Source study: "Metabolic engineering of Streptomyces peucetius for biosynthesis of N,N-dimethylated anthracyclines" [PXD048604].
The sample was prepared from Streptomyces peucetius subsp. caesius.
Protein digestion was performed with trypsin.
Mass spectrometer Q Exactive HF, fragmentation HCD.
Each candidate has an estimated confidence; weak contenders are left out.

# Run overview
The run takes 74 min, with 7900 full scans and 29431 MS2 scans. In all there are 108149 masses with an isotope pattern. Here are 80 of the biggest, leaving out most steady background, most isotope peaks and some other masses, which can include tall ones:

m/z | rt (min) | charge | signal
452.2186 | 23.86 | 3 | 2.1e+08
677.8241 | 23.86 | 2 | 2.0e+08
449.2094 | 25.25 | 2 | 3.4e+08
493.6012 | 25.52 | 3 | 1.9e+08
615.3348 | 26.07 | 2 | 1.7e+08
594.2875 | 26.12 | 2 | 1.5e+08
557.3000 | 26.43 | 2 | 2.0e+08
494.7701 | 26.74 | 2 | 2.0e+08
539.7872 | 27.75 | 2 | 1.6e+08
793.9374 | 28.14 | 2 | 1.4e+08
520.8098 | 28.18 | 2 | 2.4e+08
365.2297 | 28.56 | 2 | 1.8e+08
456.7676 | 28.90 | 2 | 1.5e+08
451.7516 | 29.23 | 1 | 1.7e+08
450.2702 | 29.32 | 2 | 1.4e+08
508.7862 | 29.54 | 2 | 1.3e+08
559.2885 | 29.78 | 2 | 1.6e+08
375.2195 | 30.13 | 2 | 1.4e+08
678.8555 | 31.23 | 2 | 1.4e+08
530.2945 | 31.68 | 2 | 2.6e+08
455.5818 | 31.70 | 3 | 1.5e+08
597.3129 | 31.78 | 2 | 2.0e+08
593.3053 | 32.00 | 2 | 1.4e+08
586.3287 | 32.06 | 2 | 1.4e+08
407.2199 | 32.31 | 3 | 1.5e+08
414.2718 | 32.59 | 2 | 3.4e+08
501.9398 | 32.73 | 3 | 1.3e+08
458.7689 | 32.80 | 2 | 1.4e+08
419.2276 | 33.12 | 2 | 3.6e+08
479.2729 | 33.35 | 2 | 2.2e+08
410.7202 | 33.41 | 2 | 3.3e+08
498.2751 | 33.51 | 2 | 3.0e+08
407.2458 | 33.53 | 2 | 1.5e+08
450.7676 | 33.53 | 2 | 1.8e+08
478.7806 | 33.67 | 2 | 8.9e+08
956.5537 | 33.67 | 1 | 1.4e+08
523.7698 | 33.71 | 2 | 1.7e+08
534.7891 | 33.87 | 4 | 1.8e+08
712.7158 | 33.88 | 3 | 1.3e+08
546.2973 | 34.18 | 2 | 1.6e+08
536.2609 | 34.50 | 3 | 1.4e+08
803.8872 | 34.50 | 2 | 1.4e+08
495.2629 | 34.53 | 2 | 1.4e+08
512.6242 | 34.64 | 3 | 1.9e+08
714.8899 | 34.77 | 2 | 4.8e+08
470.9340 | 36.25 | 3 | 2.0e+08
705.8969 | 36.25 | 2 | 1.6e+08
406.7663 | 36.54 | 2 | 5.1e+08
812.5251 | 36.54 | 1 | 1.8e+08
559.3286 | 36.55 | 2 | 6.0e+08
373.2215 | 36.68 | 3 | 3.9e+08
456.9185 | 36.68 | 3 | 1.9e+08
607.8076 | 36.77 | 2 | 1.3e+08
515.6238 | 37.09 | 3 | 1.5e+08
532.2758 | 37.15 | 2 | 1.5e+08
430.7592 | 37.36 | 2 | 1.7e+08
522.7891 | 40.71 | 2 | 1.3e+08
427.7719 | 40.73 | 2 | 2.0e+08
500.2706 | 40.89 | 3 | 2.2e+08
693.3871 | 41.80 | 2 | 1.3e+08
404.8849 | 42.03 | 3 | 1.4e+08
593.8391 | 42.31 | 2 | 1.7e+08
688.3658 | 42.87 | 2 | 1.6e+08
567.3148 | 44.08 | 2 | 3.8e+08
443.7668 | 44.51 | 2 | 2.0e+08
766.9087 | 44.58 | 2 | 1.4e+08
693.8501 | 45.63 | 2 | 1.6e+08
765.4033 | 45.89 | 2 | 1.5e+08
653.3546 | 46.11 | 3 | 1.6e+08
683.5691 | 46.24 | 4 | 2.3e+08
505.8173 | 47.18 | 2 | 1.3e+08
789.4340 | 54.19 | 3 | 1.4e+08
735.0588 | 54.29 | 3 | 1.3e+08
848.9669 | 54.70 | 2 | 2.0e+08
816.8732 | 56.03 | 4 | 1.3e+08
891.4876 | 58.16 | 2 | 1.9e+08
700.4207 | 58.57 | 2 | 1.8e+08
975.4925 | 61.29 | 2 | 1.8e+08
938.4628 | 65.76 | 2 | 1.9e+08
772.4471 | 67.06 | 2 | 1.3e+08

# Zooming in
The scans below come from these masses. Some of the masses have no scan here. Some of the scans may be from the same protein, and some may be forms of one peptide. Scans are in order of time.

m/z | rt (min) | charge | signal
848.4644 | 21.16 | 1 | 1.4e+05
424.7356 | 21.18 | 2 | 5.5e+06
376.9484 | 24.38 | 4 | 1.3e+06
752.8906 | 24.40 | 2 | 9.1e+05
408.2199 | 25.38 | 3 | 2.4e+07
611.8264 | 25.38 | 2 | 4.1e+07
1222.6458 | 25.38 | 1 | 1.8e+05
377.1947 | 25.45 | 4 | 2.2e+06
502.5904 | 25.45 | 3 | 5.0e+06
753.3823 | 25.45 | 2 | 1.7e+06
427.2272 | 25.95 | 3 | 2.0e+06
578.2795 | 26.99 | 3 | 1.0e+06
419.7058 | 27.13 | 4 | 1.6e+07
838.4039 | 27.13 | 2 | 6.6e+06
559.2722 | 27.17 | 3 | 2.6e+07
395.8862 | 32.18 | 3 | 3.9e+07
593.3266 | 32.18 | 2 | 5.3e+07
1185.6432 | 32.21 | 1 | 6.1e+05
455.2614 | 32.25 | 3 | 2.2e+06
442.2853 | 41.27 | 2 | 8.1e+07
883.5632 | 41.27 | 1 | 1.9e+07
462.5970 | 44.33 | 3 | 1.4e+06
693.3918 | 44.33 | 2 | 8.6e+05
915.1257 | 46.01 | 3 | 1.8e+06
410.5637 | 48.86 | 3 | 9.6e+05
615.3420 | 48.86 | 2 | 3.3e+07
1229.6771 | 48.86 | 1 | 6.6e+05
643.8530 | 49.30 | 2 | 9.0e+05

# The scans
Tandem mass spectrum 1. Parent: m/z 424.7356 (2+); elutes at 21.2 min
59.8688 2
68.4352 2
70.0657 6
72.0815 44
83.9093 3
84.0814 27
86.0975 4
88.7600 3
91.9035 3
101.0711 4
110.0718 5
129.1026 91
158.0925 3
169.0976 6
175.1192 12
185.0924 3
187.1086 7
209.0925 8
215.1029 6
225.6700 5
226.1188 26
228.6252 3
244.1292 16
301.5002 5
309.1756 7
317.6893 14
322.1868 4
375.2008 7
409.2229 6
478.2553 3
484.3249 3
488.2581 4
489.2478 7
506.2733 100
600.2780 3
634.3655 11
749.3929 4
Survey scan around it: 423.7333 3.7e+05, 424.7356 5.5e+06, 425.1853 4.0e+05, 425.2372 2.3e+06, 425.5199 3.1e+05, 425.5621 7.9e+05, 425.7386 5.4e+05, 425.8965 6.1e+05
What each peak is: 70.0657 immonium P; 72.0815 immonium V; 84.0814 immonium K-NH3; 158.0925 y1-NH3+; 175.1192 y1+; 185.0924 PS internal; 187.1086 a2+; 215.1029 b2+; 244.1292 DK internal; 309.1756 y5-NH3++; 317.6893 y5++; 322.1868 y2+; 375.2008 y6++; 409.2229 y3+; 488.2581 y4-H2O+; 489.2478 y4-NH3+; 506.2733 y4+; 634.3655 y5+; 749.3929 y6+
Proposed peptide: VDKPSFR, probability 99%

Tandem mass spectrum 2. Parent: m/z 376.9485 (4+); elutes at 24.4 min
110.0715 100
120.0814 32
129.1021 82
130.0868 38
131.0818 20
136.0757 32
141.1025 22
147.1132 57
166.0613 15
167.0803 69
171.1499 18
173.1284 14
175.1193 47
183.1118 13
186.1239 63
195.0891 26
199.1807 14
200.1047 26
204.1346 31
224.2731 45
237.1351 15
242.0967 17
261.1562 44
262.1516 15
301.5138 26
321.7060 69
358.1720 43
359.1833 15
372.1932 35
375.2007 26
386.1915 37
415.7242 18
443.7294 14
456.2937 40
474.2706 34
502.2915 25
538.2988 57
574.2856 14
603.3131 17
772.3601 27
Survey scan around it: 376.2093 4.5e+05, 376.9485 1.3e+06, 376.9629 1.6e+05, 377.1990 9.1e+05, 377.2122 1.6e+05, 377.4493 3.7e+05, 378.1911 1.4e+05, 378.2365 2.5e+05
What each peak is: 110.0715 immonium H; 129.1021 y1-H2O+; 130.0868 y1-NH3+; 131.0818 y3++; 147.1132 y1+; 186.1239 y2-H2O+; 204.1346 y2+; 242.0967 b2-H2O+; 261.1562 y3+; 358.1720 y4-NH3+; 375.2007 y4+; 386.1915 b7-H2O++; 474.2706 y5+; 603.3131 y6+; 772.3601 b7-NH3+
Proposed peptide: QMVVHGHIEVNGGK, probability 90%

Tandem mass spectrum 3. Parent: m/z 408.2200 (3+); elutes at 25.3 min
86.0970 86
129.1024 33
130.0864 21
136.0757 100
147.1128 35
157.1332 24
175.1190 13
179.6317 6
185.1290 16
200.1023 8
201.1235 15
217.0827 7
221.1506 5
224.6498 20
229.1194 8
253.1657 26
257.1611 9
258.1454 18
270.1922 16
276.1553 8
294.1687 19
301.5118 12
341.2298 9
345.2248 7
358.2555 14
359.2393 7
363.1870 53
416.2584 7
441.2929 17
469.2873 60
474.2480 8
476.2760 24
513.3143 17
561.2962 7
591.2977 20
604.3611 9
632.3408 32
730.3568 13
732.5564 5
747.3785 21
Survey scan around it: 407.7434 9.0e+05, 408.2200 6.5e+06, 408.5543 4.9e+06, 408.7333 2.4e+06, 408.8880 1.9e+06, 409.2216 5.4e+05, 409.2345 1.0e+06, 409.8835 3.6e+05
What each peak is: 86.0970 immonium L/I; 129.1024 y1-H2O+; 130.0864 y1-NH3+; 136.0757 immonium Y; 147.1128 y1+; 200.1023 AQ internal; 201.1235 IS internal; 217.0827 SE internal; 229.1194 DI internal; 253.1657 b2-NH3+; 258.1454 y2-H2O+; 270.1922 b2+; 276.1553 y2+; 341.2298 b3+; 363.1870 y3+; 441.2929 a4+; 469.2873 b4+; 474.2480 b8++; 476.2760 y4+; 591.2977 y5+; 730.3568 b6-NH3+; 747.3785 b6+
Proposed peptide: LRAQYDISEK, probability 99%

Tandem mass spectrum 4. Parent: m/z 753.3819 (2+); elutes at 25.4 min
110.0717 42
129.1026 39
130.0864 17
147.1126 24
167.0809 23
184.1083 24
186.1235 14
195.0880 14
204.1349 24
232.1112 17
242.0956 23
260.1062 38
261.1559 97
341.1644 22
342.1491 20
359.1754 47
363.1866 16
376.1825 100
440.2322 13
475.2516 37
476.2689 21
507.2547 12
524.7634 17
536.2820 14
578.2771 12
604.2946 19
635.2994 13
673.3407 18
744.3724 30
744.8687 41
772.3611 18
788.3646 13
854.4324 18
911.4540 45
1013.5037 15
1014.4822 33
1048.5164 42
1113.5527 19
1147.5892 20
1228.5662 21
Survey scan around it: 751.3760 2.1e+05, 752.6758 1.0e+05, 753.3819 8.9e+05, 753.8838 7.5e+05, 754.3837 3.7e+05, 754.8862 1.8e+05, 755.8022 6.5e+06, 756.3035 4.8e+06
Compared with scan 2, this peptide measures about 0.98 Da heavier. Shared peaks include that scan's y1+, y2+ and y3+. Moved by the same mass: that scan's y4+ to 376.1825, y5+ to 475.2516, y6+ to 604.2946.
What each peak is: 110.0717 immonium H; 129.1026 y1-H2O+; 130.0864 y1-NH3+; 147.1126 y1+; 186.1235 y2-H2O+; 195.0880 HG internal; 204.1349 y2+; 232.1112 a2+; 242.0956 b2-H2O+; 260.1062 b2+; 261.1559 y3+; 341.1644 b3-H2O+; 342.1491 b3-NH3+; 359.1754 b3+; 376.1825 y4+; 440.2322 b4-H2O+; 475.2516 y5+; 507.2547 b9-H2O++; 524.7634 y10++; 578.2771 b5-NH3+; 604.2946 y6+; 635.2994 b6-NH3+; 744.3724 precursor-H2O++; 744.8687 precursor-NH3++; 772.3611 b7-NH3+; 854.4324 y8+; 911.4540 y9+; 1013.5037 b9-H2O+; 1014.4822 b9-NH3+; 1048.5164 y10+; 1113.5527 b10-NH3+; 1147.5892 y11+
Proposed peptide: QMVVHGHIEVN[Deamidated]GGK, probability 99%

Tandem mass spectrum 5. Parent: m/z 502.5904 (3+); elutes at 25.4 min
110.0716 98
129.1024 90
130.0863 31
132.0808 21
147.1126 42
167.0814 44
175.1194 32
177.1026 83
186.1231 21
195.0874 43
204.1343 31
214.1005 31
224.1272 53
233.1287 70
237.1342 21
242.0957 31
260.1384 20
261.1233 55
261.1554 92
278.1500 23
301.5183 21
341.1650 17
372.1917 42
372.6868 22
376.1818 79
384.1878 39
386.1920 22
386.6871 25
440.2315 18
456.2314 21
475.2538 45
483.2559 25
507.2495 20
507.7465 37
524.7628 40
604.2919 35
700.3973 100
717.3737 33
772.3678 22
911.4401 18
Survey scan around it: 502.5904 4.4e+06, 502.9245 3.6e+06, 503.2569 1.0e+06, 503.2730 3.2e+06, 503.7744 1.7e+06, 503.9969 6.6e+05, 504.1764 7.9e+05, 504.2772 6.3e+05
Same neutral mass as scan 4, at another charge and at about the same time. Recurring here: that scan's y1+, y2+, y3+, y4+, y5+, y6+ and y10++.
What each peak is: 110.0716 immonium H; 129.1024 y1-H2O+; 130.0863 y1-NH3+; 147.1126 y1+; 186.1231 y2-H2O+; 195.0874 HG internal; 204.1343 y2+; 237.1342 VH internal; 242.0957 b2-H2O+; 261.1554 y3+; 341.1650 b3-H2O+; 376.1818 y4+; 386.1920 b7-H2O++; 440.2315 b4-H2O+; 456.2314 y9++; 475.2538 y5+; 507.2495 b9-H2O++; 507.7465 b9-NH3++; 524.7628 y10++; 604.2919 y6+; 717.3737 y7+
Proposed peptide: QMVVHGHIEVN[Deamidated]GGK, probability 99%

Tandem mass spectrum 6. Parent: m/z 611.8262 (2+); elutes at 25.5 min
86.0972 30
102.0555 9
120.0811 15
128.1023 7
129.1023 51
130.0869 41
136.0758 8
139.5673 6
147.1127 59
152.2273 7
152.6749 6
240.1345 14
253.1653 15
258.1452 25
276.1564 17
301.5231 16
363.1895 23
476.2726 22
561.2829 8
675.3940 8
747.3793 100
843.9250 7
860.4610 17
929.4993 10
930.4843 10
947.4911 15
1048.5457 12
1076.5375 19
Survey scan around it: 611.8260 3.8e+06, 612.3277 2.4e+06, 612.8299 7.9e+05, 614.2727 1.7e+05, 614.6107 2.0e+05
The same neutral mass as scan 3, in a different charge state and at about the same time. Shared peaks include that scan's b6+, y1+, y2+, y3+ and y4+.
What each peak is: 86.0972 immonium L/I; 102.0555 immonium E; 129.1023 y1-H2O+; 130.0869 y1-NH3+; 136.0758 immonium Y; 147.1127 y1+; 253.1653 b2-NH3+; 258.1452 y2-H2O+; 276.1564 y2+; 363.1895 y3+; 476.2726 y4+; 747.3793 b6+; 860.4610 b7+; 947.4911 b8+; 1048.5457 a9+; 1076.5375 b9+
Proposed peptide: LRAQYDISEK, probability 90%

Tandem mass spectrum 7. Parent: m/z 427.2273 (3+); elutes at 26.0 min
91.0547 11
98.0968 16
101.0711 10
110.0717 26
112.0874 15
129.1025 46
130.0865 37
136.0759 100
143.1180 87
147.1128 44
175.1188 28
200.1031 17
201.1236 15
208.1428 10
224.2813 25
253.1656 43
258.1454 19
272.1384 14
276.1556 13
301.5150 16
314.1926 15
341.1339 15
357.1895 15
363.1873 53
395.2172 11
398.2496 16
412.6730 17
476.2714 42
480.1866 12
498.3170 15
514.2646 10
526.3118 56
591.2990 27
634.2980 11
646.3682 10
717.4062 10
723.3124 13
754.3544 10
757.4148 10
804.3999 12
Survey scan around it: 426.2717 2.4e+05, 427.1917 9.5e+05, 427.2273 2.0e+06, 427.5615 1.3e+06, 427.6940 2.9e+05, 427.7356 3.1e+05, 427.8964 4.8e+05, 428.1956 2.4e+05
Relative to scan 3, this peptide measures about 57.02 Da heavier. Recurring here: that scan's y1+, y2+, y3+, y4+ and y5+. Shifted by that mass: that scan's b3+ to 398.2496, b4+ to 526.3118, b6+ to 804.3999.
What each peak is: 101.0711 immonium Q; 112.0874 immonium R-NH3; 129.1025 y1-H2O+; 130.0865 y1-NH3+; 136.0759 immonium Y; 143.1180 a1+; 147.1128 y1+; 200.1031 AQ internal; 201.1236 IS internal; 258.1454 y2-H2O+; 276.1556 y2+; 363.1873 y3+; 398.2496 b3+; 476.2714 y4+; 498.3170 a4+; 526.3118 b4+; 591.2990 y5+; 754.3544 y6+; 804.3999 b6+
Proposed peptide: [Carbamidomethyl]-LRAQYDISEK, probability 65%

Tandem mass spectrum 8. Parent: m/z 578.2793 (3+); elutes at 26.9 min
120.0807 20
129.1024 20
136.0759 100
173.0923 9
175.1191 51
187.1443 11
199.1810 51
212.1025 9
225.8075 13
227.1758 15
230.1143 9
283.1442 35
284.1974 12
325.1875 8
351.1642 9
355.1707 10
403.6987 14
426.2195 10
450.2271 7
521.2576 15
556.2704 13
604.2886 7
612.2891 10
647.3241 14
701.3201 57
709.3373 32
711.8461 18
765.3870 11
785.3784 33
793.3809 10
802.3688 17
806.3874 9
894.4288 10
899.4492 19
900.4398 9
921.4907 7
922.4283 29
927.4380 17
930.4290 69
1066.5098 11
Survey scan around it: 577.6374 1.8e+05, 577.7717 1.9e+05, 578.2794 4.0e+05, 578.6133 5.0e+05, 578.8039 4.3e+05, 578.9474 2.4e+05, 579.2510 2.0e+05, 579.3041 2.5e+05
What each peak is: 120.0807 immonium F; 136.0759 immonium Y; 175.1191 y1+; 283.1442 a2+; 355.1707 y6++; 403.6987 y7++; 426.2195 y3+; 612.2891 y5+; 647.3241 y11++; 709.3373 y6+; 711.8461 y12++; 785.3784 y13++; 806.3874 y7+; 927.4380 b7+; 1066.5098 y9+
Proposed peptide: YFEARPYPPGEH[Carbamidomethyl]GR, probability 70%

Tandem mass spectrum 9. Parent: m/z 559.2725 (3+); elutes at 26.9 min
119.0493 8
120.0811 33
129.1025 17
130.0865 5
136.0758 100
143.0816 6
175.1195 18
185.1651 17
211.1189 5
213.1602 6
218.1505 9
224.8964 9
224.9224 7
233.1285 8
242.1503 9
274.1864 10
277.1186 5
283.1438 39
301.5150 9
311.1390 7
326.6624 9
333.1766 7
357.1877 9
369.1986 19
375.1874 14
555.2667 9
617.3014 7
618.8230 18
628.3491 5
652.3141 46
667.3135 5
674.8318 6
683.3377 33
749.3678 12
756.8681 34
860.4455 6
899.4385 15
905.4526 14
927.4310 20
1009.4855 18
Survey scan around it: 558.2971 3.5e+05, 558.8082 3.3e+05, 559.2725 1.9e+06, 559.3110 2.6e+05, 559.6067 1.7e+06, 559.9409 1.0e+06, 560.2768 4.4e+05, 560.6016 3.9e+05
What each peak is: 120.0811 immonium F; 136.0758 immonium Y; 175.1195 y1+; 277.1186 FE internal; 283.1438 a2+; 311.1390 b2+; 326.6624 y6++; 357.1877 EAR internal; 369.1986 y3+; 375.1874 y7++; 555.2667 y5+; 618.8230 y11++; 652.3141 y6+; 667.3135 b5+; 674.8318 y12-NH3++; 683.3377 y12++; 749.3678 y7+; 756.8681 y13++; 899.4385 a7+; 927.4310 b7+; 1009.4855 y9+
Proposed peptide: YFEARPYPPGEHGR, probability 99%

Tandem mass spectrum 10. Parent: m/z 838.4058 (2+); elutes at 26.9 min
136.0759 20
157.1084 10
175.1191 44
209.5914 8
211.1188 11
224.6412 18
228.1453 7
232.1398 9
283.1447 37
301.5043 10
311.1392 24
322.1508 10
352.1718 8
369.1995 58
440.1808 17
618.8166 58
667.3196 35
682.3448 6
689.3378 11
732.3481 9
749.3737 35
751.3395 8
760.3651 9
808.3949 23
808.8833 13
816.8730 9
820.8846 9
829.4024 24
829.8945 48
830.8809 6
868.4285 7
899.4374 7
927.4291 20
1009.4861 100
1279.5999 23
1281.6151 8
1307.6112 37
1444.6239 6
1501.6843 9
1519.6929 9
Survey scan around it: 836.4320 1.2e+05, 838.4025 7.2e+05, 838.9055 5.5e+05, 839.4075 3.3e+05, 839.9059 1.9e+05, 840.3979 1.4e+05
Same neutral mass as scan 9, at another charge and at about the same time. Shared peaks include scan 9's b2+, b5+, b7+, y1+, y3+, y7+, y9+ and y11++.
What each peak is: 136.0759 immonium Y; 157.1084 y1-H2O+; 175.1191 y1+; 228.1453 AR internal; 232.1398 y2+; 283.1447 a2+; 311.1392 b2+; 352.1718 y3-NH3+; 369.1995 y3+; 440.1808 b3+; 618.8166 y11++; 667.3196 b5+; 732.3481 y7-NH3+; 749.3737 y7+; 751.3395 b13++; 829.4024 precursor-H2O++; 829.8945 precursor-NH3++; 899.4374 a7+; 927.4291 b7+; 1009.4861 y9+; 1307.6112 b11+; 1501.6843 b13+
Proposed peptide: YFEARPYPPGEHGR, probability 99%

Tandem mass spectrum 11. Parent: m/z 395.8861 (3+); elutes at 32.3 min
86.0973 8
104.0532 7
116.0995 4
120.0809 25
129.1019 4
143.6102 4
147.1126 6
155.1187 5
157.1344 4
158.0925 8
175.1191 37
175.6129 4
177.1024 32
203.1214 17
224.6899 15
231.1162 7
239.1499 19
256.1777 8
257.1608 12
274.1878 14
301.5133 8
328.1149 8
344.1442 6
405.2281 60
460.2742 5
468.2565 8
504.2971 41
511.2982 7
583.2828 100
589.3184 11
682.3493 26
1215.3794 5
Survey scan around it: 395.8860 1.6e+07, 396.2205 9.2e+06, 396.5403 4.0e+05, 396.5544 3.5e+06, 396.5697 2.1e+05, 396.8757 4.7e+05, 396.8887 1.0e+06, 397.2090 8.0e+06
What each peak is: 104.0532 immonium M; 120.0809 b2-NH3++; 158.0925 y1-NH3+; 175.1191 y1+; 203.1214 VM-CO internal; 231.1162 VM internal; 239.1499 b2-NH3+; 256.1777 b2+; 257.1608 y2-NH3+; 274.1878 y2+; 328.1149 PDD internal; 405.2281 y3+; 468.2565 b4+; 504.2971 y4+; 583.2828 b5+; 682.3493 b6+
Proposed peptide: VRPDDVVMVR, probability 99%

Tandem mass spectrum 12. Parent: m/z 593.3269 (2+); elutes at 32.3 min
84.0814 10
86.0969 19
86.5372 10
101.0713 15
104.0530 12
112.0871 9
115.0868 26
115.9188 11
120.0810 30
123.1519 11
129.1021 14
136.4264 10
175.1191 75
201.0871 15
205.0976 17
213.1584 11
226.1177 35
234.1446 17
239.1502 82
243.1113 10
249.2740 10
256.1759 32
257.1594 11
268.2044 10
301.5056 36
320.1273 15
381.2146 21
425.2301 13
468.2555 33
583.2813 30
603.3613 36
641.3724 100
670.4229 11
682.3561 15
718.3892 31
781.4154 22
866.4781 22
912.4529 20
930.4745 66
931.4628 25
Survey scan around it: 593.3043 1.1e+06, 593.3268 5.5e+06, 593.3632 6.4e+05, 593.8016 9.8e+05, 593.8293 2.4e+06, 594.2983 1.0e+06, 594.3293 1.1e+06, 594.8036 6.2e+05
The same neutral mass as scan 11, at another charge and at about the same time. Shared peaks include that scan's b2+, b4+, b5+, b6+ and y1+.
What each peak is: 104.0530 immonium M; 112.0871 immonium R-NH3; 175.1191 y1+; 239.1502 b2-NH3+; 256.1759 b2+; 257.1594 y2-NH3+; 468.2555 b4+; 583.2813 b5+; 603.3613 y5+; 682.3561 b6+; 718.3892 y6+; 781.4154 b7+; 912.4529 b8+; 930.4745 y8+
Proposed peptide: VRPDDVVMVR, probability 99%

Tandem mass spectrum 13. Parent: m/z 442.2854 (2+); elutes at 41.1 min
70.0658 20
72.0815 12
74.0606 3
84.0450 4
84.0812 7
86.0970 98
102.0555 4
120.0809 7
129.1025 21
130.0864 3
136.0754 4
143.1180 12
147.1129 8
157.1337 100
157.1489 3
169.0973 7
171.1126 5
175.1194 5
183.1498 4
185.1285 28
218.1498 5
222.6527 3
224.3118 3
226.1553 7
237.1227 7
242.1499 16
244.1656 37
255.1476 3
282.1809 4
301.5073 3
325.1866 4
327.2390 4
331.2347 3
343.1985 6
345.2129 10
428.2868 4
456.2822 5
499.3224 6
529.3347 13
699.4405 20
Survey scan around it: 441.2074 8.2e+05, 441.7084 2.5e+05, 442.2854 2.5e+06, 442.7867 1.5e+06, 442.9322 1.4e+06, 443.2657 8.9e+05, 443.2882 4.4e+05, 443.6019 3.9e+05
What each peak is: 70.0658 immonium P; 74.0606 immonium T; 84.0812 immonium K-NH3; 86.0970 immonium L/I; 129.1025 y1-H2O+; 130.0864 y1-NH3+; 143.1180 LG-CO internal; 147.1129 y1+; 157.1337 a2+; 171.1126 LG internal; 185.1285 b2+; 226.1553 y2-H2O+; 242.1499 b3+; 244.1656 y2+; 345.2129 y3+; 529.3347 y5+; 699.4405 y7+
Proposed peptide: ALGIALTPK, probability 99%

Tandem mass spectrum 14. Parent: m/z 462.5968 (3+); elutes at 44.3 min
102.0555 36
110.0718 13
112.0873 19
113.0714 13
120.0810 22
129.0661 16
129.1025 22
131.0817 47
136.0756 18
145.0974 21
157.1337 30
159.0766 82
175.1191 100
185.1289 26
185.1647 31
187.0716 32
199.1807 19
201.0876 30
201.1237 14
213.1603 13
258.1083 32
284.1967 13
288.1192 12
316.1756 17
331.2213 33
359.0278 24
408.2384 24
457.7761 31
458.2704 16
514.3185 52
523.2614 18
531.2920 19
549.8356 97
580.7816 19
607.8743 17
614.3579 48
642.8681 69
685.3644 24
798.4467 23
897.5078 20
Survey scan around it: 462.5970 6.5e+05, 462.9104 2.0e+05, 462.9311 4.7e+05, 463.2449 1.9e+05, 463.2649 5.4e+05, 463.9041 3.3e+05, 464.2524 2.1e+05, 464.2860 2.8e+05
What each peak is: 102.0555 immonium E; 112.0873 immonium R-NH3; 131.0817 a2+; 157.1337 AL-CO internal; 159.0766 b2+; 175.1191 y1+; 185.1289 AL internal; 185.1647 LV-CO internal; 187.0716 GE internal; 201.0876 EA internal; 213.1603 LV internal; 258.1083 GEA internal; 284.1967 ALV internal; 288.1192 b3+; 331.2213 y2+; 408.2384 y6++; 457.7761 y7++; 514.3185 y8++; 549.8356 y9++; 614.3579 y10++; 642.8681 y11++; 685.3644 y5-NH3+; 798.4467 y6-NH3+; 897.5078 y7-NH3+
Proposed peptide: TGEALVIELERR, probability 99%

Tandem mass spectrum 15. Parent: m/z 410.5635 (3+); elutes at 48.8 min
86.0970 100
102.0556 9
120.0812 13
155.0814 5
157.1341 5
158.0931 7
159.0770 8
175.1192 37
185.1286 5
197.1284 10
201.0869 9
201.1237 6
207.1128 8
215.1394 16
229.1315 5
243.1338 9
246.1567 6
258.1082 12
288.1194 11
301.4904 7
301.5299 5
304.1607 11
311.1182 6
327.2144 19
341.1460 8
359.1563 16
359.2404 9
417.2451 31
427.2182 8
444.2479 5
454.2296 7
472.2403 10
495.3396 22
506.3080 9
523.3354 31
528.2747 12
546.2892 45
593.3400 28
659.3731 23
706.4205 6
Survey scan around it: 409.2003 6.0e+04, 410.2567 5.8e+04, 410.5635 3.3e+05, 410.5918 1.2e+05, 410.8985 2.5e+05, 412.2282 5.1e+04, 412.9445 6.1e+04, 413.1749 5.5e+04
Against scan 14, the neutral mass is about 156.10 Da lighter. Shared peaks include that scan's b2+, b3+ and y1+.
What each peak is: 86.0970 immonium L/I; 102.0556 immonium E; 157.1341 AL-CO internal; 158.0931 y1-NH3+; 159.0770 b2+; 175.1192 y1+; 185.1286 AL internal; 201.0869 EA internal; 215.1394 IE-CO internal; 243.1338 IE internal; 258.1082 GEA internal; 288.1194 b3+; 304.1607 y2+; 341.1460 b4-H2O+; 359.1563 b4+; 417.2451 y3+; 444.2479 a5+; 454.2296 b5-H2O+; 472.2403 b5+; 528.2747 y4-H2O+; 546.2892 y4+; 659.3731 y5+
Proposed peptide: TGEALVIELER, probability 99%

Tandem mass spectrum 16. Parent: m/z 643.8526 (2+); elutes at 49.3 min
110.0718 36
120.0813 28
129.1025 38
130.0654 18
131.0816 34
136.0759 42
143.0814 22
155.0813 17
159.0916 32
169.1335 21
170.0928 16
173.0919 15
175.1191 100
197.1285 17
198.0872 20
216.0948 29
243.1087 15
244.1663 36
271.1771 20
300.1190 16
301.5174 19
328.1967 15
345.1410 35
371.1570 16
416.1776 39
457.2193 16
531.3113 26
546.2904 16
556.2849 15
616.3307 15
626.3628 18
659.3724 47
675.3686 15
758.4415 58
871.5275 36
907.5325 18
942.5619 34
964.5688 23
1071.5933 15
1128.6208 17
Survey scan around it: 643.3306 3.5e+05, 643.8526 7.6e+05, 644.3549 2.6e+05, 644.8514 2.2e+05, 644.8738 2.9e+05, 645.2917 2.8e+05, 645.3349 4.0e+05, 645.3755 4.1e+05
Compared with scan 15, this peptide measures about 57.02 Da heavier. Recurring here: scan 15's y1+, y4+ and y5+. Shifted by that mass: scan 15's b2+ to 216.0948, b3+ to 345.1410, b4+ to 416.1776.
What each peak is: 131.0816 a1+; 175.1191 y1+; 198.0872 b2-H2O+; 216.0948 b2+; 345.1410 b3+; 416.1776 b4+; 546.2904 y4+; 659.3724 y5+; 758.4415 y6+; 871.5275 y7+; 942.5619 y8+; 1128.6208 y10+
Proposed peptide: [Carbamidomethyl]-TGEALVIELER, probability 90%

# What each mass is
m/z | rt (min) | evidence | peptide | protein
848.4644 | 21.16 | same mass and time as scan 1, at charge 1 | VDKPSFR | rpsD
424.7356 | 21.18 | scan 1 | VDKPSFR | rpsD
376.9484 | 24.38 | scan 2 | QMVVHGHIEVNGGK | rpsD
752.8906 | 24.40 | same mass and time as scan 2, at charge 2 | QMVVHGHIEVNGGK | rpsD
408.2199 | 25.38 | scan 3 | LRAQYDISEK | rpsD
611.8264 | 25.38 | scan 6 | LRAQYDISEK | rpsD
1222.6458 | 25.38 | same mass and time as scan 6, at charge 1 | LRAQYDISEK | rpsD
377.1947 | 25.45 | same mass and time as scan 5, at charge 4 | QMVVHGHIEVN[Deamidated]GGK | rpsD
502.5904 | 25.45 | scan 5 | QMVVHGHIEVN[Deamidated]GGK | rpsD
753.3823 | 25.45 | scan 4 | QMVVHGHIEVN[Deamidated]GGK | rpsD
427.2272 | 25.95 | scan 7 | [Carbamidomethyl]-LRAQYDISEK (uncertain) | rpsD, if the peptide is right
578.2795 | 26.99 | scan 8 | YFEARPYPPGEH[Carbamidomethyl]GR (uncertain) | rpsD, if the peptide is right
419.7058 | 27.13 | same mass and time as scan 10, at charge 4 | YFEARPYPPGEHGR | rpsD
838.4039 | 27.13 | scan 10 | YFEARPYPPGEHGR | rpsD
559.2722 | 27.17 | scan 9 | YFEARPYPPGEHGR | rpsD
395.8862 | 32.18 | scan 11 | VRPDDVVMVR | rpsD
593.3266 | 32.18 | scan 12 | VRPDDVVMVR | rpsD
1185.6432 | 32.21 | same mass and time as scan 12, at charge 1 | VRPDDVVMVR | rpsD
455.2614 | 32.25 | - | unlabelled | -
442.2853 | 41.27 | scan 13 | ALGIALTPK | rpsD
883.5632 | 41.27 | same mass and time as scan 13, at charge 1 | ALGIALTPK | rpsD
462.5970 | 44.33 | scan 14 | TGEALVIELERR | rpsD
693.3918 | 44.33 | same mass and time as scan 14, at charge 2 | TGEALVIELERR | rpsD
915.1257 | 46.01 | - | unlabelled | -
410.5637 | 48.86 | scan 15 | TGEALVIELER | rpsD
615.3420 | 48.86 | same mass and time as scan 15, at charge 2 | TGEALVIELER | rpsD
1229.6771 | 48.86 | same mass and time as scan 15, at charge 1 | TGEALVIELER | rpsD
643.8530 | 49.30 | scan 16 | [Carbamidomethyl]-TGEALVIELER | rpsD

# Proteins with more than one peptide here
- Scans 1, 2, 3, 4, 5, 6, 9, 10, 11, 12, 13, 14, 15 and 16: 8 peptides of Small ribosomal subunit protein uS4 (rpsD, A0ABY6I291). These scans cover residues 14-22, 26-39, 57-66, 82-93 and 112-142 of its 204 residues. Scans 7 and 8 may belong here too.